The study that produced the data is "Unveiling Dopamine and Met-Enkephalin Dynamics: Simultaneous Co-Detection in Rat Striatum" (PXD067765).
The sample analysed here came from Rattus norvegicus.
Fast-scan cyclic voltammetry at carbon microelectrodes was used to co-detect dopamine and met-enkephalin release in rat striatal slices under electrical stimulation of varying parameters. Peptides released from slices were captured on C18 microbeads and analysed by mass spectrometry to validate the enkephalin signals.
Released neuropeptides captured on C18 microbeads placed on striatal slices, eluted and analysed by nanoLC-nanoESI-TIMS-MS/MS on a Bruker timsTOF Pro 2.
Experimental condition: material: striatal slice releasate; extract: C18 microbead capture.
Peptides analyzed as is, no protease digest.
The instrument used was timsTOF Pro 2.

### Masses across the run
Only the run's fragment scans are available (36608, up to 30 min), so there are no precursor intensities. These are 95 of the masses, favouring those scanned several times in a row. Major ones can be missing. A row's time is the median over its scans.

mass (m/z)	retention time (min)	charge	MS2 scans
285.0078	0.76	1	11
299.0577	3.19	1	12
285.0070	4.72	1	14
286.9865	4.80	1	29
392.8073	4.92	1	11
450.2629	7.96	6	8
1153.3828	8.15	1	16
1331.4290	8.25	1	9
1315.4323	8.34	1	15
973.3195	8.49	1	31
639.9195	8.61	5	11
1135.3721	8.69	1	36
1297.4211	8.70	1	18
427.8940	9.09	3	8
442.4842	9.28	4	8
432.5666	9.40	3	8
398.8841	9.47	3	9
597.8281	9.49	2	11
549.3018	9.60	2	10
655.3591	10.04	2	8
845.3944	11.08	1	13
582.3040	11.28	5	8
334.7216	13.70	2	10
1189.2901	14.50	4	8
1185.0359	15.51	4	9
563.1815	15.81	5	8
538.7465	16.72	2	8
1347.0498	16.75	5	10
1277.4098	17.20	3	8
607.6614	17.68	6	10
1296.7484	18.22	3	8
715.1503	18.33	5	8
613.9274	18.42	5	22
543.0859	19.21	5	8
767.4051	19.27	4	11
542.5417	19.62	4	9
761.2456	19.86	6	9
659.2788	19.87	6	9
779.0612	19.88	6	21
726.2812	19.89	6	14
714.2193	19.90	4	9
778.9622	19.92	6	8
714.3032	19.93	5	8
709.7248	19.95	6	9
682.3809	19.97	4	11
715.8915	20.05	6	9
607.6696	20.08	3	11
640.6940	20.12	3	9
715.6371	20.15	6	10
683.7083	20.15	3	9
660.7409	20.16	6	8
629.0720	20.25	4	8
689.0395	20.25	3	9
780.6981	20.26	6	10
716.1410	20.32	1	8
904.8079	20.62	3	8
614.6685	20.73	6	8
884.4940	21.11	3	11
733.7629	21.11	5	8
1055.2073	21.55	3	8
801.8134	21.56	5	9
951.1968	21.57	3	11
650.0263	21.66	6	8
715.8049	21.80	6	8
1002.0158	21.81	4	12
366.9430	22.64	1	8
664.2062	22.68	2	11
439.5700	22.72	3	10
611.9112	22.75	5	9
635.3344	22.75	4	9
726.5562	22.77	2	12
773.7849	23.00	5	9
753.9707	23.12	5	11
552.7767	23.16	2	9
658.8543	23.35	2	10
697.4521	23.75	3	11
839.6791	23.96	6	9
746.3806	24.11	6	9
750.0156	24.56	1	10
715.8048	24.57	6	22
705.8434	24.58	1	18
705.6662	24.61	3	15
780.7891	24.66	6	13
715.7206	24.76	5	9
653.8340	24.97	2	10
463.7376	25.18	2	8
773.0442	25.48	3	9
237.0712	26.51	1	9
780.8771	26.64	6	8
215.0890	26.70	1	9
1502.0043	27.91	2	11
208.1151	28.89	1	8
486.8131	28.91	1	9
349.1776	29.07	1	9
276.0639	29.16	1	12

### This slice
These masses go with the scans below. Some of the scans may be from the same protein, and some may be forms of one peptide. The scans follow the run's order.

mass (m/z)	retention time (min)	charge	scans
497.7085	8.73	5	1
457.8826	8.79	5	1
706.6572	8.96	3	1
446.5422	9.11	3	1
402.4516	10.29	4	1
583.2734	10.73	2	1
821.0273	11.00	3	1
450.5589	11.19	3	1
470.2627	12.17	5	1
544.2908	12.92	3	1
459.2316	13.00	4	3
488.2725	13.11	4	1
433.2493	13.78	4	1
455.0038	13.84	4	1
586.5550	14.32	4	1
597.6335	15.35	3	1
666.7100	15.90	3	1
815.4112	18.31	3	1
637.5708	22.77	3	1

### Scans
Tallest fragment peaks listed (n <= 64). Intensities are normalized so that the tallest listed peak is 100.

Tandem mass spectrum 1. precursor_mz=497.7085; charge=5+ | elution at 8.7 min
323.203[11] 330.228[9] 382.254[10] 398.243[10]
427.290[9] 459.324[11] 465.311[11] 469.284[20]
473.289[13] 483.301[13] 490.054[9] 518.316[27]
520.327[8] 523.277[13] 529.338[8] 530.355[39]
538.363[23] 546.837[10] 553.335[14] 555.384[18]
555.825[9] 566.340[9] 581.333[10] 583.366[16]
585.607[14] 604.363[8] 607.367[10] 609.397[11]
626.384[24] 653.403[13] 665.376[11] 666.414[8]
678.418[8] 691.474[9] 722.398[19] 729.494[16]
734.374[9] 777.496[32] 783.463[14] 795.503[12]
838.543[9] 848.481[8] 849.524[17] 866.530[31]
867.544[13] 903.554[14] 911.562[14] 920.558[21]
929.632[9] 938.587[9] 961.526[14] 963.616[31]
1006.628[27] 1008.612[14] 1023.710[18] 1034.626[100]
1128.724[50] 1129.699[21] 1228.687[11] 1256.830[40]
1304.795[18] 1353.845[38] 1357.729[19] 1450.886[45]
ID: [Acetyl]-APKAKKEAPAPPKAEAKAKALKAK [0.90]
From: Large ribosomal subunit protein uL23 (Rpl23a, P62752)
Fragment ions:
323.203[11](int. PPK) 330.228[9](unknown) 382.254[10](unknown) 398.243[10](b7^2+)
427.290[9](unknown) 459.324[11](y4) 465.311[11](unknown) 469.284[20](unknown)
473.289[13](b9-H2O^2+) 483.301[13](unknown) 490.054[9](unknown) 518.316[27](unknown)
520.327[8](b5-H2O) 523.277[13](unknown) 529.338[8](y10^2+) 530.355[39](y5)
538.363[23](unknown) 546.837[10](unknown) 553.335[14](unknown) 555.384[18](unknown)
555.825[9](unknown) 566.340[9](b11^2+) 581.333[10](unknown) 583.366[16](unknown)
585.607[14](unknown) 604.363[8](unknown) 607.367[10](unknown) 609.397[11](unknown)
626.384[24](unknown) 653.403[13](unknown) 665.376[11](unknown) 666.414[8](b6)
678.418[8](unknown) 691.474[9](unknown) 722.398[19](unknown) 729.494[16](y7)
734.374[9](unknown) 777.496[32](unknown) 783.463[14](unknown) 795.503[12](b7)
838.543[9](unknown) 848.481[8](b8-H2O) 849.524[17](unknown) 866.530[31](b8)
867.544[13](b8 M+1) 903.554[14](unknown) 911.562[14](unknown) 920.558[21](unknown)
929.632[9](unknown) 938.587[9](unknown) 961.526[14](unknown) 963.616[31](unknown)
1006.628[27](unknown) 1008.612[14](unknown) 1023.710[18](unknown) 1034.626[100](b10)
1128.724[50](y11) 1129.699[21](unknown) 1228.687[11](b12) 1256.830[40](y12)
1304.795[18](unknown) 1353.845[38](y13) 1357.729[19](unknown) 1450.886[45](y14)

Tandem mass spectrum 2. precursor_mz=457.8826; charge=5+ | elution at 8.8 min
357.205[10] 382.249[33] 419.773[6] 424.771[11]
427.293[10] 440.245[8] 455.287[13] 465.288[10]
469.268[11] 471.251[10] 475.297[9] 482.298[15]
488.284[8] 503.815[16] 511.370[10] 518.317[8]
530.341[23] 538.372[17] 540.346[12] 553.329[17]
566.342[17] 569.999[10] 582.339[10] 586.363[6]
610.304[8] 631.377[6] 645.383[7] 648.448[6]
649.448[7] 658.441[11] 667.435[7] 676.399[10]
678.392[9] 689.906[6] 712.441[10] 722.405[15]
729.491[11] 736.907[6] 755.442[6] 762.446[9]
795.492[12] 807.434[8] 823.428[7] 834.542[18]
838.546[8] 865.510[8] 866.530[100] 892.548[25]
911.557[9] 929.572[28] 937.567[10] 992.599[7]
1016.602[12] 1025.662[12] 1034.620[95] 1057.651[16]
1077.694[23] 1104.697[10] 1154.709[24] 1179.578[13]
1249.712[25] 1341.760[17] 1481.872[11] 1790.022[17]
Compared with scan 1, this peptide measures about 199.13 Da lighter. The peaks in common include that scan's b7, b8, b10 and b11^2+. Shifted by that mass: that scan's y13 to 1154.709 (y11 here).
ID: [Acetyl]-APKAKKEAPAPPKAEAKAKALK [0.90]
From: Large ribosomal subunit protein uL23 (Rpl23a, P62752)
Fragment ions:
357.205[10](unknown) 382.249[33](unknown) 419.773[6](unknown) 424.771[11](unknown)
427.293[10](unknown) 440.245[8](unknown) 455.287[13](unknown) 465.288[10](y9^2+)
469.268[11](unknown) 471.251[10](unknown) 475.297[9](unknown) 482.298[15](b9^2+)
488.284[8](unknown) 503.815[16](unknown) 511.370[10](unknown) 518.317[8](unknown)
530.341[23](unknown) 538.372[17](unknown) 540.346[12](unknown) 553.329[17](unknown)
566.342[17](b11^2+) 569.999[10](unknown) 582.339[10](unknown) 586.363[6](unknown)
610.304[8](unknown) 631.377[6](unknown) 645.383[7](unknown) 648.448[6](unknown)
649.448[7](unknown) 658.441[11](y6) 667.435[7](unknown) 676.399[10](unknown)
678.392[9](unknown) 689.906[6](unknown) 712.441[10](y7-NH3) 722.405[15](unknown)
729.491[11](y7) 736.907[6](unknown) 755.442[6](unknown) 762.446[9](precursor^3+)
795.492[12](b7) 807.434[8](unknown) 823.428[7](unknown) 834.542[18](unknown)
838.546[8](unknown) 865.510[8](y17-H2O^2+) 866.530[100](b8) 892.548[25](unknown)
911.557[9](y9-H2O) 929.572[28](y9) 937.567[10](unknown) 992.599[7](unknown)
1016.602[12](b10-H2O) 1025.662[12](unknown) 1034.620[95](b10) 1057.651[16](y10)
1077.694[23](y21-H2O^2+) 1104.697[10](unknown) 1154.709[24](y11) 1179.578[13](unknown)
1249.712[25](unknown) 1341.760[17](unknown) 1481.872[11](unknown) 1790.022[17](unknown)

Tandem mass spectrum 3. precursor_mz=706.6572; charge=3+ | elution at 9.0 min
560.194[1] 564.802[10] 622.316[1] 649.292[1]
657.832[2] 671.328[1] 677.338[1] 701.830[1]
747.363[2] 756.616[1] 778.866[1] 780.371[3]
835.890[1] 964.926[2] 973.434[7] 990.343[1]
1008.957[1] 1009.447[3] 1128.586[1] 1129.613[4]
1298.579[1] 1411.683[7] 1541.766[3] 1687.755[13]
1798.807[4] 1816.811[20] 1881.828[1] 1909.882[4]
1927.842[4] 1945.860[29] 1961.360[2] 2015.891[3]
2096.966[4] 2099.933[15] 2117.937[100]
ID: TAEEEDEADPKRQKTENGA [0.90]
From: Parathymosin (Ptms, P04550)
Fragment ions:
560.194[1](unknown) 564.802[10](y10^2+) 622.316[1](y11^2+) 649.292[1](y17^3+)
657.832[2](y12^2+) 671.328[1](unknown) 677.338[1](unknown) 701.830[1](unknown)
747.363[2](y7) 756.616[1](unknown) 778.866[1](unknown) 780.371[3](unknown)
835.890[1](y15-NH3^2+) 964.926[2](y17-NH3^2+) 973.434[7](y17^2+) 990.343[1](b9)
1008.957[1](y18^2+) 1009.447[3](y18^2+ M+1) 1128.586[1](y10) 1129.613[4](unknown)
1298.579[1](unknown) 1411.683[7](unknown) 1541.766[3](unknown) 1687.755[13](y15)
1798.807[4](y16-H2O) 1816.811[20](y16) 1881.828[1](unknown) 1909.882[4](unknown)
1927.842[4](y17-H2O) 1945.860[29](y17) 1961.360[2](unknown) 2015.891[3](unknown)
2096.966[4](unknown) 2099.933[15](unknown) 2117.937[100](precursor)

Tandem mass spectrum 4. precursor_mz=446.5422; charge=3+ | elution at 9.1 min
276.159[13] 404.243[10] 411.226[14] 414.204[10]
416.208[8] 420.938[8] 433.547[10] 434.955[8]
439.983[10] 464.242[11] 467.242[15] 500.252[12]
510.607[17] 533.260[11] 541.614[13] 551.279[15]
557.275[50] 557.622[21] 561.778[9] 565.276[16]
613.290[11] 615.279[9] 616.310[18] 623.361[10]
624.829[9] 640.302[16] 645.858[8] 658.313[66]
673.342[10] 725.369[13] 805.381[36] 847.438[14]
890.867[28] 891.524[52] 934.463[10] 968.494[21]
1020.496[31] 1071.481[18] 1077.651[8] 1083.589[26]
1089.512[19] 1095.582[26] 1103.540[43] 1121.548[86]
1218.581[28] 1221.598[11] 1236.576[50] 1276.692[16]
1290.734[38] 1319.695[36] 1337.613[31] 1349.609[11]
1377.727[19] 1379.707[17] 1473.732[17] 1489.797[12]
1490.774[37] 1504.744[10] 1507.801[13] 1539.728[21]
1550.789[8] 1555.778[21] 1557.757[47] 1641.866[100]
ID: TDTSKFTGSHKE [0.99]
From: Tubulin polymerization-promoting protein (Tppp, D3ZQL7)
Fragment ions:
276.159[13](y2) 404.243[10](unknown) 411.226[14](unknown) 414.204[10](unknown)
416.208[8](unknown) 420.938[8](unknown) 433.547[10](unknown) 434.955[8](unknown)
439.983[10](unknown) 464.242[11](int. TSKF) 467.242[15](y8^2+) 500.252[12](y4)
510.607[17](unknown) 533.260[11](b5) 541.614[13](unknown) 551.279[15](unknown)
557.275[50](y5) 557.622[21](unknown) 561.778[9](unknown) 565.276[16](unknown)
613.290[11](unknown) 615.279[9](unknown) 616.310[18](unknown) 623.361[10](unknown)
624.829[9](unknown) 640.302[16](y6-H2O) 645.858[8](unknown) 658.313[66](y6)
673.342[10](unknown) 725.369[13](unknown) 805.381[36](y7) 847.438[14](unknown)
890.867[28](unknown) 891.524[52](unknown) 934.463[10](unknown) 968.494[21](unknown)
1020.496[31](y9) 1071.481[18](unknown) 1077.651[8](unknown) 1083.589[26](unknown)
1089.512[19](unknown) 1095.582[26](unknown) 1103.540[43](y10-H2O) 1121.548[86](y10)
1218.581[28](y11-H2O) 1221.598[11](unknown) 1236.576[50](y11) 1276.692[16](unknown)
1290.734[38](unknown) 1319.695[36](unknown) 1337.613[31](precursor) 1349.609[11](unknown)
1377.727[19](unknown) 1379.707[17](unknown) 1473.732[17](unknown) 1489.797[12](unknown)
1490.774[37](unknown) 1504.744[10](unknown) 1507.801[13](unknown) 1539.728[21](unknown)
1550.789[8](unknown) 1555.778[21](unknown) 1557.757[47](unknown) 1641.866[100](unknown)

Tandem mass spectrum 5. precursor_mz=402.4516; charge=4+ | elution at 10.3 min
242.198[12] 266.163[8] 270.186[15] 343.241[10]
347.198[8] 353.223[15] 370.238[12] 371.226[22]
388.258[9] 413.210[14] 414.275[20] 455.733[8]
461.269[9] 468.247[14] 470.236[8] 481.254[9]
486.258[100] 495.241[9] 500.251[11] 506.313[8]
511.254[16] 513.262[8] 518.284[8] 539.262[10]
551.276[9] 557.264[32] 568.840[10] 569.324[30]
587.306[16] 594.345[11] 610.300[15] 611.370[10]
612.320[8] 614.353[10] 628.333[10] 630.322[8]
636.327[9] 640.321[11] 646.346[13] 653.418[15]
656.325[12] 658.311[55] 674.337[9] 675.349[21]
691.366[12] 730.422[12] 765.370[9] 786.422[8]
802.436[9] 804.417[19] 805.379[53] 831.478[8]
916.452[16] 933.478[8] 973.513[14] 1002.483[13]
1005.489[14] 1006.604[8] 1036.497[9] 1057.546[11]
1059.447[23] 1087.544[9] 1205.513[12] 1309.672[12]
Relative to scan 4, the neutral mass is about 269.17 Da heavier. Recurring here: scan 4's y4, y5, y6 and y7. Moved by the same mass: that scan's b5 to 802.436 (b7 here).
ID: RLTDTSKFTGSHKE [0.99]
From: Tubulin polymerization-promoting protein (Tppp, D3ZQL7)
Fragment ions:
242.198[12](a2) 266.163[8](int. HK) 270.186[15](b2) 343.241[10](a3)
347.198[8](unknown) 353.223[15](b3-H2O) 370.238[12](unknown) 371.226[22](b3)
388.258[9](unknown) 413.210[14](y3) 414.275[20](unknown) 455.733[8](unknown)
461.269[9](unknown) 468.247[14](b4-H2O) 470.236[8](unknown) 481.254[9](unknown)
486.258[100](b4) 495.241[9](unknown) 500.251[11](y4) 506.313[8](unknown)
511.254[16](unknown) 513.262[8](unknown) 518.284[8](unknown) 539.262[10](y5-H2O)
551.276[9](unknown) 557.264[32](y5) 568.840[10](unknown) 569.324[30](unknown)
587.306[16](b5) 594.345[11](unknown) 610.300[15](y11-NH3^2+) 611.370[10](unknown)
612.320[8](unknown) 614.353[10](unknown) 628.333[10](unknown) 630.322[8](unknown)
636.327[9](unknown) 640.321[11](y6-H2O) 646.346[13](a6) 653.418[15](unknown)
656.325[12](b6-H2O) 658.311[55](y6) 674.337[9](b6) 675.349[21](unknown)
691.366[12](unknown) 730.422[12](unknown) 765.370[9](unknown) 786.422[8](unknown)
802.436[9](b7) 804.417[19](unknown) 805.379[53](y7) 831.478[8](unknown)
916.452[16](y8-NH3) 933.478[8](y8) 973.513[14](unknown) 1002.483[13](y9-H2O)
1005.489[14](unknown) 1006.604[8](unknown) 1036.497[9](unknown) 1057.546[11](unknown)
1059.447[23](unknown) 1087.544[9](unknown) 1205.513[12](unknown) 1309.672[12](unknown)

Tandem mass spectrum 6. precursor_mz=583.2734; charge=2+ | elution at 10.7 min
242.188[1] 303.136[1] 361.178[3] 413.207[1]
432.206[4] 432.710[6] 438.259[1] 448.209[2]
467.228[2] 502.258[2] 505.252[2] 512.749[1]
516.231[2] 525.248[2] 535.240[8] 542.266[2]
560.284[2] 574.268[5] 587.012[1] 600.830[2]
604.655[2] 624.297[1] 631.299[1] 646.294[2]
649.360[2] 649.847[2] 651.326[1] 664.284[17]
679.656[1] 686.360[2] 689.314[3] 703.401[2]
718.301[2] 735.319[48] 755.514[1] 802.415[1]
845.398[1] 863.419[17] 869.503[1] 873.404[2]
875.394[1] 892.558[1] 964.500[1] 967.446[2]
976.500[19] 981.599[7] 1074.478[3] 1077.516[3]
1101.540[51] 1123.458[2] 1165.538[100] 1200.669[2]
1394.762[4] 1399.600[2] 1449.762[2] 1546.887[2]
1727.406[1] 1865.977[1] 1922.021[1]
ID: [Acetyl]-M[Oxidation]LKAESSGER [0.99]
From: Neurabin-1 (Ppp1r9a, O35867)
Fragment ions:
242.188[1](unknown) 303.136[1](b2) 361.178[3](y3) 413.207[1](b3-H2O)
432.206[4](y8^2+) 432.710[6](unknown) 438.259[1](b4-CH4SO) 448.209[2](y4)
467.228[2](unknown) 502.258[2](b4) 505.252[2](unknown) 512.749[1](unknown)
516.231[2](unknown) 525.248[2](unknown) 535.240[8](y5) 542.266[2](unknown)
560.284[2](unknown) 574.268[5](precursor-H2O^2+) 587.012[1](unknown) 600.830[2](unknown)
604.655[2](unknown) 624.297[1](unknown) 631.299[1](b5) 646.294[2](y6-H2O)
649.360[2](unknown) 649.847[2](unknown) 651.326[1](unknown) 664.284[17](y6)
679.656[1](unknown) 686.360[2](unknown) 689.314[3](unknown) 703.401[2](unknown)
718.301[2](y7-NH3) 735.319[48](y7) 755.514[1](unknown) 802.415[1](unknown)
845.398[1](y8-H2O) 863.419[17](y8) 869.503[1](unknown) 873.404[2](unknown)
875.394[1](unknown) 892.558[1](unknown) 964.500[1](unknown) 967.446[2](unknown)
976.500[19](y9) 981.599[7](unknown) 1074.478[3](unknown) 1077.516[3](unknown)
1101.540[51](unknown) 1123.458[2](unknown) 1165.538[100](precursor) 1200.669[2](unknown)
1394.762[4](unknown) 1399.600[2](unknown) 1449.762[2](unknown) 1546.887[2](unknown)
1727.406[1](unknown) 1865.977[1](unknown) 1922.021[1](unknown)

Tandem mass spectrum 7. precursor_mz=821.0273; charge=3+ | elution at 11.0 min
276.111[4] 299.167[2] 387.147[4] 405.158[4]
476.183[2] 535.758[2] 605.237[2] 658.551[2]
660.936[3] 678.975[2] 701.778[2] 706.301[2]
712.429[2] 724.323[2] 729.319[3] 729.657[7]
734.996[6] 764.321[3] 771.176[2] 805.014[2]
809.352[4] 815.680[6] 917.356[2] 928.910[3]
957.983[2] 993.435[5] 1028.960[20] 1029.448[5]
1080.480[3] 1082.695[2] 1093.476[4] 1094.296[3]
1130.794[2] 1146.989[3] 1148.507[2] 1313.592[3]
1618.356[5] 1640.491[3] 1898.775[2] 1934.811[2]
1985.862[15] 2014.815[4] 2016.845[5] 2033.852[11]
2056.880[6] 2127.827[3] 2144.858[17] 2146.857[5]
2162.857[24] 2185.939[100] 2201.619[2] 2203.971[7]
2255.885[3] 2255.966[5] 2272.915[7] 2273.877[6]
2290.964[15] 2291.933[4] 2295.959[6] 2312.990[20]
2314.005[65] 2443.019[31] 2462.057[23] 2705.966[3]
ID: GLQETQQERENEREEEAEQE [0.99]
From: Neurosecretory protein VGF (Vgf, P20156)
Fragment ions:
276.111[4](y2) 299.167[2](b3) 387.147[4](y3-H2O) 405.158[4](y3)
476.183[2](y4) 535.758[2](b9^2+) 605.237[2](y5) 658.551[2](unknown)
660.936[3](unknown) 678.975[2](unknown) 701.778[2](unknown) 706.301[2](unknown)
712.429[2](unknown) 724.323[2](unknown) 729.319[3](unknown) 729.657[7](unknown)
734.996[6](unknown) 764.321[3](y18^3+) 771.176[2](unknown) 805.014[2](unknown)
809.352[4](unknown) 815.680[6](unknown) 917.356[2](unknown) 928.910[3](b15^2+)
957.983[2](unknown) 993.435[5](b16^2+) 1028.960[20](b17^2+) 1029.448[5](b17^2+ M+1)
1080.480[3](unknown) 1082.695[2](unknown) 1093.476[4](b18^2+) 1094.296[3](unknown)
1130.794[2](unknown) 1146.989[3](unknown) 1148.507[2](b19-H2O^2+) 1313.592[3](b11)
1618.356[5](unknown) 1640.491[3](unknown) 1898.775[2](unknown) 1934.811[2](unknown)
1985.862[15](b16) 2014.815[4](unknown) 2016.845[5](y16-NH3) 2033.852[11](y16)
2056.880[6](b17) 2127.827[3](unknown) 2144.858[17](y17-H2O) 2146.857[5](unknown)
2162.857[24](y17) 2185.939[100](b18) 2201.619[2](unknown) 2203.971[7](unknown)
2255.885[3](unknown) 2255.966[5](unknown) 2272.915[7](y18-H2O) 2273.877[6](y18-NH3)
2290.964[15](y18) 2291.933[4](y18 M+1) 2295.959[6](b19-H2O) 2312.990[20](unknown)
2314.005[65](b19) 2443.019[31](unknown) 2462.057[23](unknown) 2705.966[3](unknown)

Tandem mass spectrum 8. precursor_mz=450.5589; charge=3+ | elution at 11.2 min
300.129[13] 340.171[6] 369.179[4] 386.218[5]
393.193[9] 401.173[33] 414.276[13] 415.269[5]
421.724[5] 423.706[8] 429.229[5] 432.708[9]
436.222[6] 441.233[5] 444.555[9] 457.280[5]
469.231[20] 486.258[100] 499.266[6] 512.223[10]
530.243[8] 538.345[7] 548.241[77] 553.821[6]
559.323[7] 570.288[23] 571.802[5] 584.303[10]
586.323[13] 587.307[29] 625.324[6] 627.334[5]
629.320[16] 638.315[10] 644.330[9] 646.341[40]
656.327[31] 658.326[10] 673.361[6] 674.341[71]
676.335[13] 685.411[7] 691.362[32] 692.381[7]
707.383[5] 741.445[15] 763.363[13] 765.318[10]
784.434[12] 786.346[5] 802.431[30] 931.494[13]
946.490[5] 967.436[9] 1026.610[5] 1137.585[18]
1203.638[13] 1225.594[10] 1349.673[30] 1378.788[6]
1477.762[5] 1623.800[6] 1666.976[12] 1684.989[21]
Relative to scan 5, this peptide measures about 257.12 Da lighter. The peaks in common include that scan's b4, b5, b6 and b7.
ID: RLTDTSKFTGSH [0.99]
From: Tubulin polymerization-promoting protein (Tppp, D3ZQL7)
Fragment ions:
300.129[13](y3) 340.171[6](unknown) 369.179[4](unknown) 386.218[5](unknown)
393.193[9](unknown) 401.173[33](y4) 414.276[13](unknown) 415.269[5](unknown)
421.724[5](unknown) 423.706[8](y8-H2O^2+) 429.229[5](unknown) 432.708[9](y8^2+)
436.222[6](unknown) 441.233[5](unknown) 444.555[9](precursor-H2O^3+) 457.280[5](unknown)
469.231[20](b4-NH3) 486.258[100](b4) 499.266[6](unknown) 512.223[10](unknown)
530.243[8](unknown) 538.345[7](unknown) 548.241[77](y5) 553.821[6](unknown)
559.323[7](unknown) 570.288[23](b5-NH3) 571.802[5](unknown) 584.303[10](unknown)
586.323[13](unknown) 587.307[29](b5) 625.324[6](unknown) 627.334[5](unknown)
629.320[16](unknown) 638.315[10](unknown) 644.330[9](unknown) 646.341[40](a6)
656.327[31](b6-H2O) 658.326[10](y6-H2O) 673.361[6](unknown) 674.341[71](b6)
676.335[13](y6) 685.411[7](unknown) 691.362[32](unknown) 692.381[7](unknown)
707.383[5](unknown) 741.445[15](unknown) 763.363[13](y7) 765.318[10](unknown)
784.434[12](unknown) 786.346[5](unknown) 802.431[30](b7) 931.494[13](b8-H2O)
946.490[5](unknown) 967.436[9](unknown) 1026.610[5](unknown) 1137.585[18](unknown)
1203.638[13](unknown) 1225.594[10](unknown) 1349.673[30](precursor) 1378.788[6](unknown)
1477.762[5](unknown) 1623.800[6](unknown) 1666.976[12](unknown) 1684.989[21](unknown)

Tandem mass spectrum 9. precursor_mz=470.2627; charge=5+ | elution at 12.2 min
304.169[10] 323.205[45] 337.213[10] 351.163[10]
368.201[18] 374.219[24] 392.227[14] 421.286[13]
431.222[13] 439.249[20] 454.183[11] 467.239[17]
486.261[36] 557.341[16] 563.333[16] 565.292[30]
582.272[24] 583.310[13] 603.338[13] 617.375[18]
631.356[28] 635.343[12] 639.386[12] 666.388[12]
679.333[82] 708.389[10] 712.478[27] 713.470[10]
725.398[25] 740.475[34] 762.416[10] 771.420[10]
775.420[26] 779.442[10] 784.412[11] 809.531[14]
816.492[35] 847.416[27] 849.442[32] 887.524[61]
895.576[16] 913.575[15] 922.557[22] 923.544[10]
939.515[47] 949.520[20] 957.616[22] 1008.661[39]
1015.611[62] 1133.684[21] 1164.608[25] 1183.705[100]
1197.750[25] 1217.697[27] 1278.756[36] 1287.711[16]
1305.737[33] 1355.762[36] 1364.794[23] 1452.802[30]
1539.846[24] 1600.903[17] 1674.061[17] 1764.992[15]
ID: AANKTPPKSPGDPAKAAKRLSLE [0.90]
From: Tubulin polymerization-promoting protein (Tppp, D3ZQL7)
Fragment ions:
304.169[10](unknown) 323.205[45](int. PPK) 337.213[10](unknown) 351.163[10](unknown)
368.201[18](b4-NH3) 374.219[24](unknown) 392.227[14](unknown) 421.286[13](unknown)
431.222[13](unknown) 439.249[20](b9-H2O^2+) 454.183[11](unknown) 467.239[17](unknown)
486.261[36](b5) 557.341[16](unknown) 563.333[16](unknown) 565.292[30](b6-H2O)
582.272[24](unknown) 583.310[13](b6) 603.338[13](unknown) 617.375[18](y5)
631.356[28](unknown) 635.343[12](unknown) 639.386[12](unknown) 666.388[12](unknown)
679.333[82](unknown) 708.389[10](unknown) 712.478[27](unknown) 713.470[10](unknown)
725.398[25](unknown) 740.475[34](unknown) 762.416[10](unknown) 771.420[10](unknown)
775.420[26](unknown) 779.442[10](unknown) 784.412[11](unknown) 809.531[14](unknown)
816.492[35](y7) 847.416[27](unknown) 849.442[32](unknown) 887.524[61](y8)
895.576[16](unknown) 913.575[15](unknown) 922.557[22](unknown) 923.544[10](unknown)
939.515[47](unknown) 949.520[20](unknown) 957.616[22](unknown) 1008.661[39](unknown)
1015.611[62](y9) 1133.684[21](unknown) 1164.608[25](b12) 1183.705[100](y11)
1197.750[25](unknown) 1217.697[27](unknown) 1278.756[36](unknown) 1287.711[16](unknown)
1305.737[33](unknown) 1355.762[36](y13) 1364.794[23](unknown) 1452.802[30](y14)
1539.846[24](y15) 1600.903[17](unknown) 1674.061[17](unknown) 1764.992[15](y17)

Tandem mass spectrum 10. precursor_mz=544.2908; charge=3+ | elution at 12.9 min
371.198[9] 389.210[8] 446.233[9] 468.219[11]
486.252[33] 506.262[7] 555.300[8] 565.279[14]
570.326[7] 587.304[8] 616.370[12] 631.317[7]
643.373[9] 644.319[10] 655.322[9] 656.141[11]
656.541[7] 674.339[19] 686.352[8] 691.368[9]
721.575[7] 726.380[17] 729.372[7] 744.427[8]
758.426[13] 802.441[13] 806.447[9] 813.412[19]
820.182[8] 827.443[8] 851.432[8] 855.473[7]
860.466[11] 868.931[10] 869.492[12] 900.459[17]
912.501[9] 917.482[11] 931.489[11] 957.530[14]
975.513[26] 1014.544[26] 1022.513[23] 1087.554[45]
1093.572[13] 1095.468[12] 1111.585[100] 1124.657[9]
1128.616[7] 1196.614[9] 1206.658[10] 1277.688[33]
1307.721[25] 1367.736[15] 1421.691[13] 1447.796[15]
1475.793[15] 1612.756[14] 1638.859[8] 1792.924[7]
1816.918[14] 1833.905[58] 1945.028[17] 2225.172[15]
ID: PPEPVPPPRAAPAPTH [0.99]
From: Neurosecretory protein VGF (Vgf, P20156)
Fragment ions:
371.198[9](unknown) 389.210[8](unknown) 446.233[9](unknown) 468.219[11](unknown)
486.252[33](unknown) 506.262[7](unknown) 555.300[8](b11^2+) 565.279[14](unknown)
570.326[7](unknown) 587.304[8](unknown) 616.370[12](unknown) 631.317[7](unknown)
643.373[9](unknown) 644.319[10](unknown) 655.322[9](unknown) 656.141[11](unknown)
656.541[7](unknown) 674.339[19](unknown) 686.352[8](unknown) 691.368[9](unknown)
721.575[7](unknown) 726.380[17](unknown) 729.372[7](b15-H2O^2+) 744.427[8](unknown)
758.426[13](unknown) 802.441[13](y8-H2O) 806.447[9](unknown) 813.412[19](unknown)
820.182[8](unknown) 827.443[8](unknown) 851.432[8](unknown) 855.473[7](unknown)
860.466[11](unknown) 868.931[10](unknown) 869.492[12](unknown) 900.459[17](y9-NH3)
912.501[9](unknown) 917.482[11](y9) 931.489[11](unknown) 957.530[14](unknown)
975.513[26](unknown) 1014.544[26](y10) 1022.513[23](unknown) 1087.554[45](unknown)
1093.572[13](y11-H2O) 1095.468[12](unknown) 1111.585[100](y11) 1124.657[9](unknown)
1128.616[7](unknown) 1196.614[9](unknown) 1206.658[10](b12) 1277.688[33](b13)
1307.721[25](y13) 1367.736[15](unknown) 1421.691[13](unknown) 1447.796[15](a15)
1475.793[15](b15) 1612.756[14](unknown) 1638.859[8](unknown) 1792.924[7](unknown)
1816.918[14](unknown) 1833.905[58](unknown) 1945.028[17](unknown) 2225.172[15](unknown)

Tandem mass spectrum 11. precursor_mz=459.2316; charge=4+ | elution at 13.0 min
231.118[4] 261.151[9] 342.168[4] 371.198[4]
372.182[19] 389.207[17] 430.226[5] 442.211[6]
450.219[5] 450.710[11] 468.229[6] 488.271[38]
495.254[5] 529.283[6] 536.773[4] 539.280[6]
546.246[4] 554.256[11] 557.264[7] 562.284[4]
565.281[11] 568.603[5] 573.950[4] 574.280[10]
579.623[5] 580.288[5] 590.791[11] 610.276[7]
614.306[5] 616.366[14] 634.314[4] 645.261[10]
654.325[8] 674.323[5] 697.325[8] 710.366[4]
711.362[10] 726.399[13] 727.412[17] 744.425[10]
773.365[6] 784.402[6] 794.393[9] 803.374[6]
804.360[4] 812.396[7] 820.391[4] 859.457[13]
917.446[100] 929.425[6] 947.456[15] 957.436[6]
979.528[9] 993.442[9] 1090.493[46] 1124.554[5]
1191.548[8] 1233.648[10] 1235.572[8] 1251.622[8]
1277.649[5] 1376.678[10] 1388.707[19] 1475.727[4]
ID: PGYKHAGTYDQKVQGGK [0.99]
From: Tubulin polymerization-promoting protein (Tppp, D3ZQL7)
Fragment ions:
231.118[4](unknown) 261.151[9](y3) 342.168[4](int. VQGG) 371.198[4](y4-H2O)
372.182[19](y4-NH3) 389.207[17](y4) 430.226[5](y8^2+) 442.211[6](unknown)
450.219[5](unknown) 450.710[11](unknown) 468.229[6](unknown) 488.271[38](y5)
495.254[5](unknown) 529.283[6](unknown) 536.773[4](unknown) 539.280[6](unknown)
546.246[4](unknown) 554.256[11](unknown) 557.264[7](unknown) 562.284[4](y10^2+)
565.281[11](b5-H2O) 568.603[5](unknown) 573.950[4](unknown) 574.280[10](unknown)
579.623[5](y16^3+) 580.288[5](unknown) 590.791[11](y11^2+) 610.276[7](unknown)
614.306[5](unknown) 616.366[14](y6) 634.314[4](unknown) 645.261[10](unknown)
654.325[8](b6) 674.323[5](unknown) 697.325[8](unknown) 710.366[4](unknown)
711.362[10](b7) 726.399[13](unknown) 727.412[17](y7-NH3) 744.425[10](y7)
773.365[6](unknown) 784.402[6](a8) 794.393[9](b8-H2O) 803.374[6](unknown)
804.360[4](unknown) 812.396[7](b8) 820.391[4](unknown) 859.457[13](y8)
917.446[100](precursor^2+) 929.425[6](unknown) 947.456[15](unknown) 957.436[6](b9-H2O)
979.528[9](unknown) 993.442[9](unknown) 1090.493[46](b10) 1124.554[5](unknown)
1191.548[8](unknown) 1233.648[10](unknown) 1235.572[8](unknown) 1251.622[8](y12)
1277.649[5](unknown) 1376.678[10](unknown) 1388.707[19](y13) 1475.727[4](unknown)

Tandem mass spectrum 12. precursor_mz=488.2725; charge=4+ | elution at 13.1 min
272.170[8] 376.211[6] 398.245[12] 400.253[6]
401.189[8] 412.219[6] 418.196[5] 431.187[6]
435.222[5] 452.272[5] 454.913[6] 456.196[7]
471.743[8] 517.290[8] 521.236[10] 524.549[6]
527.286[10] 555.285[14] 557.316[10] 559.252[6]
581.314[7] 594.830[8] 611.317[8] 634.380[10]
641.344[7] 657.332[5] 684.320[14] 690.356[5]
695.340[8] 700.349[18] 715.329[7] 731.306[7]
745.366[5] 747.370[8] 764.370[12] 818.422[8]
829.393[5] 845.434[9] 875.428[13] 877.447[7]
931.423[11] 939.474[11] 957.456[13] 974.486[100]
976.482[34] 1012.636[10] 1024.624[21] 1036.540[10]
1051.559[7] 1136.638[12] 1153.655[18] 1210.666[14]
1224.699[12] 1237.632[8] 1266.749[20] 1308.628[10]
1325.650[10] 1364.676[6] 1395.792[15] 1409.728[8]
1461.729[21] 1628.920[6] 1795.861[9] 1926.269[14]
ID: RPTAEELEQRNILKPR [0.90]
From: Phosphatase and actin regulator 1 (Phactr1, P62024)
Fragment ions:
272.170[8](y2) 376.211[6](unknown) 398.245[12](unknown) 400.253[6](y3)
401.189[8](unknown) 412.219[6](unknown) 418.196[5](unknown) 431.187[6](unknown)
435.222[5](unknown) 452.272[5](unknown) 454.913[6](unknown) 456.196[7](unknown)
471.743[8](unknown) 517.290[8](unknown) 521.236[10](unknown) 524.549[6](unknown)
527.286[10](a5) 555.285[14](b5) 557.316[10](unknown) 559.252[6](unknown)
581.314[7](unknown) 594.830[8](unknown) 611.317[8](unknown) 634.380[10](unknown)
641.344[7](unknown) 657.332[5](unknown) 684.320[14](b6) 690.356[5](unknown)
695.340[8](unknown) 700.349[18](unknown) 715.329[7](unknown) 731.306[7](unknown)
745.366[5](unknown) 747.370[8](unknown) 764.370[12](unknown) 818.422[8](unknown)
829.393[5](unknown) 845.434[9](unknown) 875.428[13](unknown) 877.447[7](unknown)
931.423[11](unknown) 939.474[11](unknown) 957.456[13](unknown) 974.486[100](unknown)
976.482[34](unknown) 1012.636[10](unknown) 1024.624[21](y8) 1036.540[10](unknown)
1051.559[7](unknown) 1136.638[12](y9-NH3) 1153.655[18](y9) 1210.666[14](unknown)
1224.699[12](unknown) 1237.632[8](unknown) 1266.749[20](y10) 1308.628[10](unknown)
1325.650[10](unknown) 1364.676[6](unknown) 1395.792[15](y11) 1409.728[8](unknown)
1461.729[21](unknown) 1628.920[6](unknown) 1795.861[9](unknown) 1926.269[14](unknown)

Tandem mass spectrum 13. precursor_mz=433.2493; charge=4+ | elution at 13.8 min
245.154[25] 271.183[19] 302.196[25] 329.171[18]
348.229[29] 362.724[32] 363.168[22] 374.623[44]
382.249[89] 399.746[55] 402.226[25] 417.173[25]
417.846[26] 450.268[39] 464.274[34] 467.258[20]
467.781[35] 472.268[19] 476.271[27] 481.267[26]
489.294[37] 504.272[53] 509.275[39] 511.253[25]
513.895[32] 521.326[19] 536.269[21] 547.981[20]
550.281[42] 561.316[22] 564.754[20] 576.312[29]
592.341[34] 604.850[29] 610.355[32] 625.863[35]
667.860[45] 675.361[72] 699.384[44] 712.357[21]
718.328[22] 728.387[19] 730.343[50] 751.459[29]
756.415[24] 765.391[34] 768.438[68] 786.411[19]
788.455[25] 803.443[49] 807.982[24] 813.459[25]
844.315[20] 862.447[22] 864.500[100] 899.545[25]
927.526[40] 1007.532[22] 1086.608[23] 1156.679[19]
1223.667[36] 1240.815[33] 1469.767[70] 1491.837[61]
ID: RPKLDLGFKEGQTIK [0.90]
From: Adaptin ear-binding coat-associated protein 1 (Necap1, P69682)
Fragment ions:
245.154[25](y4^2+) 271.183[19](unknown) 302.196[25](unknown) 329.171[18](y6-H2O^2+)
348.229[29](unknown) 362.724[32](unknown) 363.168[22](unknown) 374.623[44](unknown)
382.249[89](b3) 399.746[55](unknown) 402.226[25](y7^2+) 417.173[25](unknown)
417.846[26](unknown) 450.268[39](unknown) 464.274[34](b8^2+) 467.258[20](y8-NH3^2+)
467.781[35](unknown) 472.268[19](y4-NH3) 476.271[27](unknown) 481.267[26](unknown)
489.294[37](y4) 504.272[53](y9^2+) 509.275[39](unknown) 511.253[25](unknown)
513.895[32](unknown) 521.326[19](unknown) 536.269[21](unknown) 547.981[20](unknown)
550.281[42](unknown) 561.316[22](unknown) 564.754[20](unknown) 576.312[29](unknown)
592.341[34](b5-H2O) 604.850[29](unknown) 610.355[32](b5) 625.863[35](unknown)
667.860[45](unknown) 675.361[72](y6) 699.384[44](unknown) 712.357[21](unknown)
718.328[22](unknown) 728.387[19](unknown) 730.343[50](unknown) 751.459[29](unknown)
756.415[24](unknown) 765.391[34](unknown) 768.438[68](unknown) 786.411[19](y7-NH3)
788.455[25](unknown) 803.443[49](y7) 807.982[24](unknown) 813.459[25](unknown)
844.315[20](unknown) 862.447[22](unknown) 864.500[100](unknown) 899.545[25](unknown)
927.526[40](b8) 1007.532[22](y9) 1086.608[23](unknown) 1156.679[19](unknown)
1223.667[36](b11-H2O) 1240.815[33](unknown) 1469.767[70](unknown) 1491.837[61](unknown)

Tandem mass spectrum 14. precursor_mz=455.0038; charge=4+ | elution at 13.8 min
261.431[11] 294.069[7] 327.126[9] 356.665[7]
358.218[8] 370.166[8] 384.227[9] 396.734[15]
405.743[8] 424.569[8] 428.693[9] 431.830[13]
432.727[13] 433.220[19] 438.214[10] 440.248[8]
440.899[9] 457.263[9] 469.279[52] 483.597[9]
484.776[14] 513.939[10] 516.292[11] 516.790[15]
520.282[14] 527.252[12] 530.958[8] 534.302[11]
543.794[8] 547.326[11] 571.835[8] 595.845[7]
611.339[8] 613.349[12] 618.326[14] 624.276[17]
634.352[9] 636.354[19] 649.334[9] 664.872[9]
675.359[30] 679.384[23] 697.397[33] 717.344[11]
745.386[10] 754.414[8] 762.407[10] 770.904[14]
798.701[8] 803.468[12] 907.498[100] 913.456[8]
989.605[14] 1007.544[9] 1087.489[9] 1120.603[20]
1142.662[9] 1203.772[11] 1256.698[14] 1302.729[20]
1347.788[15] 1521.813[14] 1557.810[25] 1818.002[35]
Against scan 13, the neutral mass is about 87.02 Da heavier. Recurring here: scan 13's y6 and y9. Moved by the same mass: that scan's b3 to 469.279 (b4 here).
ID: SRPKLDLGFKEGQTIK [0.99]
From: Adaptin ear-binding coat-associated protein 1 (Necap1, P69682)
Fragment ions:
261.431[11](unknown) 294.069[7](unknown) 327.126[9](unknown) 356.665[7](unknown)
358.218[8](unknown) 370.166[8](unknown) 384.227[9](unknown) 396.734[15](b7-H2O^2+)
405.743[8](b7^2+) 424.569[8](b11^3+) 428.693[9](unknown) 431.830[13](unknown)
432.727[13](unknown) 433.220[19](unknown) 438.214[10](unknown) 440.248[8](unknown)
440.899[9](unknown) 457.263[9](unknown) 469.279[52](b4) 483.597[9](unknown)
484.776[14](unknown) 513.939[10](unknown) 516.292[11](unknown) 516.790[15](unknown)
520.282[14](unknown) 527.252[12](unknown) 530.958[8](unknown) 534.302[11](unknown)
543.794[8](unknown) 547.326[11](unknown) 571.835[8](b10^2+) 595.845[7](unknown)
611.339[8](unknown) 613.349[12](unknown) 618.326[14](y11^2+) 624.276[17](unknown)
634.352[9](unknown) 636.354[19](b11^2+) 649.334[9](unknown) 664.872[9](b12^2+)
675.359[30](y6) 679.384[23](b6-H2O) 697.397[33](b6) 717.344[11](unknown)
745.386[10](unknown) 754.414[8](unknown) 762.407[10](unknown) 770.904[14](b14-NH3^2+)
798.701[8](unknown) 803.468[12](y7) 907.498[100](unknown) 913.456[8](unknown)
989.605[14](unknown) 1007.544[9](y9) 1087.489[9](unknown) 1120.603[20](y10)
1142.662[9](b10) 1203.772[11](unknown) 1256.698[14](unknown) 1302.729[20](unknown)
1347.788[15](unknown) 1521.813[14](unknown) 1557.810[25](b14) 1818.002[35](unknown)

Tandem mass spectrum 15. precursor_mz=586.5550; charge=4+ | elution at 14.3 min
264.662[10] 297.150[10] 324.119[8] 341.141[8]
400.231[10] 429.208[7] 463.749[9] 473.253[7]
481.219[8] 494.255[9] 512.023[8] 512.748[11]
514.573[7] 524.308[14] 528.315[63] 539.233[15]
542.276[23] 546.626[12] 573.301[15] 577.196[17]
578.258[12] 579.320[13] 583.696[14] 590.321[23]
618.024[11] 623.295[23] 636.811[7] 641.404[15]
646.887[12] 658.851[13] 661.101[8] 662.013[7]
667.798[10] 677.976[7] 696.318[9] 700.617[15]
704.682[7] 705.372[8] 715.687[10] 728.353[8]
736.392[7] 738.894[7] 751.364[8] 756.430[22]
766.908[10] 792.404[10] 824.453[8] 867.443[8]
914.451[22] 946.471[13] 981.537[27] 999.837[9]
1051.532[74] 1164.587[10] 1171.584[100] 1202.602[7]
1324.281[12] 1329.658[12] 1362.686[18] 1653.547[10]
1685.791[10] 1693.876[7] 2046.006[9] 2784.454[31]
ID: ADKNLVTGDHIPTPQDLPQRK [0.99]
From: Alpha-endosulfine (Ensa, P60841)
Fragment ions:
264.662[10](y4^2+) 297.150[10](b3-H2O) 324.119[8](unknown) 341.141[8](int. PQD)
400.231[10](unknown) 429.208[7](b4) 463.749[9](unknown) 473.253[7](unknown)
481.219[8](unknown) 494.255[9](unknown) 512.023[8](unknown) 512.748[11](unknown)
514.573[7](unknown) 524.308[14](unknown) 528.315[63](y4) 539.233[15](int. PTPQD)
542.276[23](b5) 546.626[12](unknown) 573.301[15](unknown) 577.196[17](unknown)
578.258[12](unknown) 579.320[13](unknown) 583.696[14](unknown) 590.321[23](y10^2+)
618.024[11](unknown) 623.295[23](unknown) 636.811[7](unknown) 641.404[15](y5)
646.887[12](unknown) 658.851[13](unknown) 661.101[8](unknown) 662.013[7](unknown)
667.798[10](unknown) 677.976[7](unknown) 696.318[9](unknown) 700.617[15](unknown)
704.682[7](unknown) 705.372[8](unknown) 715.687[10](unknown) 728.353[8](unknown)
736.392[7](unknown) 738.894[7](unknown) 751.364[8](unknown) 756.430[22](y6)
766.908[10](unknown) 792.404[10](y14-H2O^2+) 824.453[8](unknown) 867.443[8](y7-NH3)
914.451[22](b9) 946.471[13](unknown) 981.537[27](y8) 999.837[9](unknown)
1051.532[74](b10) 1164.587[10](b11) 1171.584[100](unknown) 1202.602[7](unknown)
1324.281[12](unknown) 1329.658[12](unknown) 1362.686[18](b13) 1653.547[10](unknown)
1685.791[10](b16-NH3) 1693.876[7](unknown) 2046.006[9](unknown) 2784.454[31](unknown)

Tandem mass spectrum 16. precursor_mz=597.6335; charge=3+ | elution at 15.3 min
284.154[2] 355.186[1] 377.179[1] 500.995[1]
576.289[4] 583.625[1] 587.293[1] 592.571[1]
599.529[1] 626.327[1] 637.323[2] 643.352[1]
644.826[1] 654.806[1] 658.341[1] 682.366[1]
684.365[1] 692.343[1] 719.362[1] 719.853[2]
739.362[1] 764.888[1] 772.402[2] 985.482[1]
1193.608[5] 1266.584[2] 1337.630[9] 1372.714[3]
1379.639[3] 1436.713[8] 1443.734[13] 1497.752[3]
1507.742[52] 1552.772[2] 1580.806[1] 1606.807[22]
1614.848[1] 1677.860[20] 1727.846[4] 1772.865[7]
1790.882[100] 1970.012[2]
ID: [Acetyl]-AAVAVAVREESRSEM[Oxidation]K [0.80]; else ISFDLSLARGLDYYTG [0.05]
From: Translation initiation factor eIF2B subunit delta (Eif2b4, Q63186), if the peptide is right
Fragment ions for the leading candidate:
284.154[2](b3) 355.186[1](b4) 377.179[1](y6^2+) 500.995[1](unknown)
576.289[4](unknown) 583.625[1](unknown) 587.293[1](unknown) 592.571[1](unknown)
599.529[1](unknown) 626.327[1](unknown) 637.323[2](unknown) 643.352[1](unknown)
644.826[1](unknown) 654.806[1](unknown) 658.341[1](unknown) 682.366[1](unknown)
684.365[1](unknown) 692.343[1](unknown) 719.362[1](unknown) 719.853[2](unknown)
739.362[1](unknown) 764.888[1](unknown) 772.402[2](unknown) 985.482[1](unknown)
1193.608[5](unknown) 1266.584[2](y10) 1337.630[9](y11) 1372.714[3](y12-CH4SO)
1379.639[3](unknown) 1436.713[8](y12) 1443.734[13](y13-CH4SO) 1497.752[3](b14)
1507.742[52](y13) 1552.772[2](unknown) 1580.806[1](b15-CH4SO) 1606.807[22](y14)
1614.848[1](unknown) 1677.860[20](y15) 1727.846[4](unknown) 1772.865[7](unknown)
1790.882[100](precursor) 1970.012[2](unknown)

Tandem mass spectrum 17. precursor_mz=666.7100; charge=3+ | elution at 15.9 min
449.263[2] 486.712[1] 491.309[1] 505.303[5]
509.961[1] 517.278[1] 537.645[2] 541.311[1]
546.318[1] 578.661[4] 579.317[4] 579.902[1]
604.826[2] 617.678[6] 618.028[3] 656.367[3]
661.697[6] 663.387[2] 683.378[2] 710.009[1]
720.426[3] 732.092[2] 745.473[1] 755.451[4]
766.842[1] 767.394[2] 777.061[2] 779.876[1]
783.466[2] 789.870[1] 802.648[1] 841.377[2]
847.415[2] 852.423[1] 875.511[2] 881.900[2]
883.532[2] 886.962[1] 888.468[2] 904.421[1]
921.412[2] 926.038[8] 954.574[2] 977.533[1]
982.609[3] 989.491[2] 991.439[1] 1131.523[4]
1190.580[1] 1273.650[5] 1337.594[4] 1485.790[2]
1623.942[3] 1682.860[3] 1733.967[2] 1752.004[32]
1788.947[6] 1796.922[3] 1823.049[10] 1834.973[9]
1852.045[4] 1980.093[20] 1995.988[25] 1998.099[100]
ID: LPQRKSSLVTSKLAGGQVE [0.90]
From: Alpha-endosulfine (Ensa, P60841)
Fragment ions:
449.263[2](unknown) 486.712[1](unknown) 491.309[1](unknown) 505.303[5](b9^2+)
509.961[1](unknown) 517.278[1](unknown) 537.645[2](unknown) 541.311[1](unknown)
546.318[1](unknown) 578.661[4](unknown) 579.317[4](unknown) 579.902[1](unknown)
604.826[2](unknown) 617.678[6](unknown) 618.028[3](unknown) 656.367[3](unknown)
661.697[6](unknown) 663.387[2](b12^2+) 683.378[2](unknown) 710.009[1](unknown)
720.426[3](unknown) 732.092[2](unknown) 745.473[1](unknown) 755.451[4](b14^2+)
766.842[1](unknown) 767.394[2](unknown) 777.061[2](unknown) 779.876[1](unknown)
783.466[2](unknown) 789.870[1](unknown) 802.648[1](unknown) 841.377[2](unknown)
847.415[2](unknown) 852.423[1](unknown) 875.511[2](unknown) 881.900[2](unknown)
883.532[2](unknown) 886.962[1](unknown) 888.468[2](y9) 904.421[1](unknown)
921.412[2](unknown) 926.038[8](b18^2+) 954.574[2](unknown) 977.533[1](unknown)
982.609[3](unknown) 989.491[2](y10) 991.439[1](unknown) 1131.523[4](unknown)
1190.580[1](unknown) 1273.650[5](unknown) 1337.594[4](unknown) 1485.790[2](y15-H2O)
1623.942[3](b16) 1682.860[3](unknown) 1733.967[2](b17-H2O) 1752.004[32](b17)
1788.947[6](unknown) 1796.922[3](unknown) 1823.049[10](unknown) 1834.973[9](unknown)
1852.045[4](unknown) 1980.093[20](unknown) 1995.988[25](unknown) 1998.099[100](precursor)

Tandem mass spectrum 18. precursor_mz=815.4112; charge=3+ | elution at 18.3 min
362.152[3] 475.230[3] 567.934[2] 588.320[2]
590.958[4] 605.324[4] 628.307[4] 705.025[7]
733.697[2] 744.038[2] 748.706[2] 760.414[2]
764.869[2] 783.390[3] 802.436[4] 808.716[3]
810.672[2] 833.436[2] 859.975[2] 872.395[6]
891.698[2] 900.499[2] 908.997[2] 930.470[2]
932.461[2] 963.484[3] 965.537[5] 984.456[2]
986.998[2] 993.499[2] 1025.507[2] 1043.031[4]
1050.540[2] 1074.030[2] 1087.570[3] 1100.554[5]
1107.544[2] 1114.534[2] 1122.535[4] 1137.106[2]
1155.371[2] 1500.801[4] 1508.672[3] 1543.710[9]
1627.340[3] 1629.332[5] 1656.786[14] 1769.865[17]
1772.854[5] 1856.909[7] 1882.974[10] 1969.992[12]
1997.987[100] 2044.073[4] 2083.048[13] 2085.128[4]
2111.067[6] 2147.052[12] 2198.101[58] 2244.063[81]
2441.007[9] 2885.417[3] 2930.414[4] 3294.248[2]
ID: VTPPPIPKSNHGSNDSDILLDLD [0.90]
From: Adaptin ear-binding coat-associated protein 1 (Necap1, P69682)
Fragment ions:
362.152[3](y3) 475.230[3](y4) 567.934[2](unknown) 588.320[2](y5)
590.958[4](unknown) 605.324[4](unknown) 628.307[4](unknown) 705.025[7](unknown)
733.697[2](unknown) 744.038[2](unknown) 748.706[2](y21^3+) 760.414[2](unknown)
764.869[2](unknown) 783.390[3](unknown) 802.436[4](unknown) 808.716[3](unknown)
810.672[2](unknown) 833.436[2](unknown) 859.975[2](unknown) 872.395[6](b17^2+)
891.698[2](unknown) 900.499[2](b9-NH3) 908.997[2](unknown) 930.470[2](unknown)
932.461[2](unknown) 963.484[3](unknown) 965.537[5](unknown) 984.456[2](unknown)
986.998[2](unknown) 993.499[2](unknown) 1025.507[2](y19^2+) 1043.031[4](unknown)
1050.540[2](unknown) 1074.030[2](y20^2+) 1087.570[3](unknown) 1100.554[5](unknown)
1107.544[2](unknown) 1114.534[2](y10-H2O) 1122.535[4](y21^2+) 1137.106[2](unknown)
1155.371[2](unknown) 1500.801[4](unknown) 1508.672[3](unknown) 1543.710[9](unknown)
1627.340[3](unknown) 1629.332[5](unknown) 1656.786[14](unknown) 1769.865[17](unknown)
1772.854[5](unknown) 1856.909[7](b18) 1882.974[10](unknown) 1969.992[12](b19)
1997.987[100](unknown) 2044.073[4](unknown) 2083.048[13](b20) 2085.128[4](unknown)
2111.067[6](unknown) 2147.052[12](y20) 2198.101[58](b21) 2244.063[81](y21)
2441.007[9](unknown) 2885.417[3](unknown) 2930.414[4](unknown) 3294.248[2](unknown)

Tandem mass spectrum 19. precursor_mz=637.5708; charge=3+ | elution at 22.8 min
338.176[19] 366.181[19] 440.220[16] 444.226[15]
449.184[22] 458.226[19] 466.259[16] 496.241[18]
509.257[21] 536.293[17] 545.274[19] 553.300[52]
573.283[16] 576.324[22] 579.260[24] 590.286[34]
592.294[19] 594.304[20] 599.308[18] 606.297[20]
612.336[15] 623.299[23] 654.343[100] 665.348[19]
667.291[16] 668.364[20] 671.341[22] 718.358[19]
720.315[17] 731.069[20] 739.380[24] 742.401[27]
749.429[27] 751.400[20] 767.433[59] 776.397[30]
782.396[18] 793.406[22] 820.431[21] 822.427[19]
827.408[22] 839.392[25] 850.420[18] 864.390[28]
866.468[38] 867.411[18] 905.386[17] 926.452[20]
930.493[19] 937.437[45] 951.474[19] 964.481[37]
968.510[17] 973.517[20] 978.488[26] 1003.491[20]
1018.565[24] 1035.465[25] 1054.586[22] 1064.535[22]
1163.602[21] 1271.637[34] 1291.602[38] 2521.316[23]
ID: unassigned

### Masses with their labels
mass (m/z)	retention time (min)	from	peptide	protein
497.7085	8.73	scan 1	[Acetyl]-APKAKKEAPAPPKAEAKAKALKAK	Rpl23a
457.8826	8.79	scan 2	[Acetyl]-APKAKKEAPAPPKAEAKAKALK	Rpl23a
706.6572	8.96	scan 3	TAEEEDEADPKRQKTENGA	Ptms
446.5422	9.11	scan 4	TDTSKFTGSHKE	Tppp
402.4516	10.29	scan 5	RLTDTSKFTGSHKE	Tppp
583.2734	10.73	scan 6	[Acetyl]-M[Oxidation]LKAESSGER	Ppp1r9a
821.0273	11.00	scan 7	GLQETQQERENEREEEAEQE	Vgf
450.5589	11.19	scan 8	RLTDTSKFTGSH	Tppp
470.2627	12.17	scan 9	AANKTPPKSPGDPAKAAKRLSLE	Tppp
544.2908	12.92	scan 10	PPEPVPPPRAAPAPTH	Vgf
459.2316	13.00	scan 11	PGYKHAGTYDQKVQGGK	Tppp
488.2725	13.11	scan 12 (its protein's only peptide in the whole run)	RPTAEELEQRNILKPR	Phactr1 (rests on one peptide)
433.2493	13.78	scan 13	RPKLDLGFKEGQTIK	Necap1
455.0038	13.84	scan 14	SRPKLDLGFKEGQTIK	Necap1
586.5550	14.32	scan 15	ADKNLVTGDHIPTPQDLPQRK	Ensa
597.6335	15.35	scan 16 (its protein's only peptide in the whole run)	[Acetyl]-AAVAVAVREESRSEM[Oxidation]K (uncertain)	Eif2b4, if the peptide is right (rests on one peptide)
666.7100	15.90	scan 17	LPQRKSSLVTSKLAGGQVE	Ensa
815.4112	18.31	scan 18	VTPPPIPKSNHGSNDSDILLDLD	Necap1
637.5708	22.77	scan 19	unknown	-

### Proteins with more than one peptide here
- Scans 1 and 2: 2 peptides of Large ribosomal subunit protein uL23 (Rpl23a, P62752). These scans cover residues 2-25 of its 156 residues.
- Scans 4, 5, 8, 9 and 11: 5 peptides of Tubulin polymerization-promoting protein (Tppp, D3ZQL7). These scans cover residues 11-33, 164-177 and 202-218 of its 218 residues.
- Scans 7 and 10: 2 peptides of Neurosecretory protein VGF (Vgf, P20156). These scans cover residues 353-372 and 491-506 of its 617 residues.
- Scans 13, 14 and 18: 3 peptides of Adaptin ear-binding coat-associated protein 1 (Necap1, P69682). These scans cover residues 145-160 and 210-232 of its 277 residues.
- Scans 15 and 17: 2 peptides of Alpha-endosulfine (Ensa, P60841). These scans cover residues 87-121 of its 121 residues.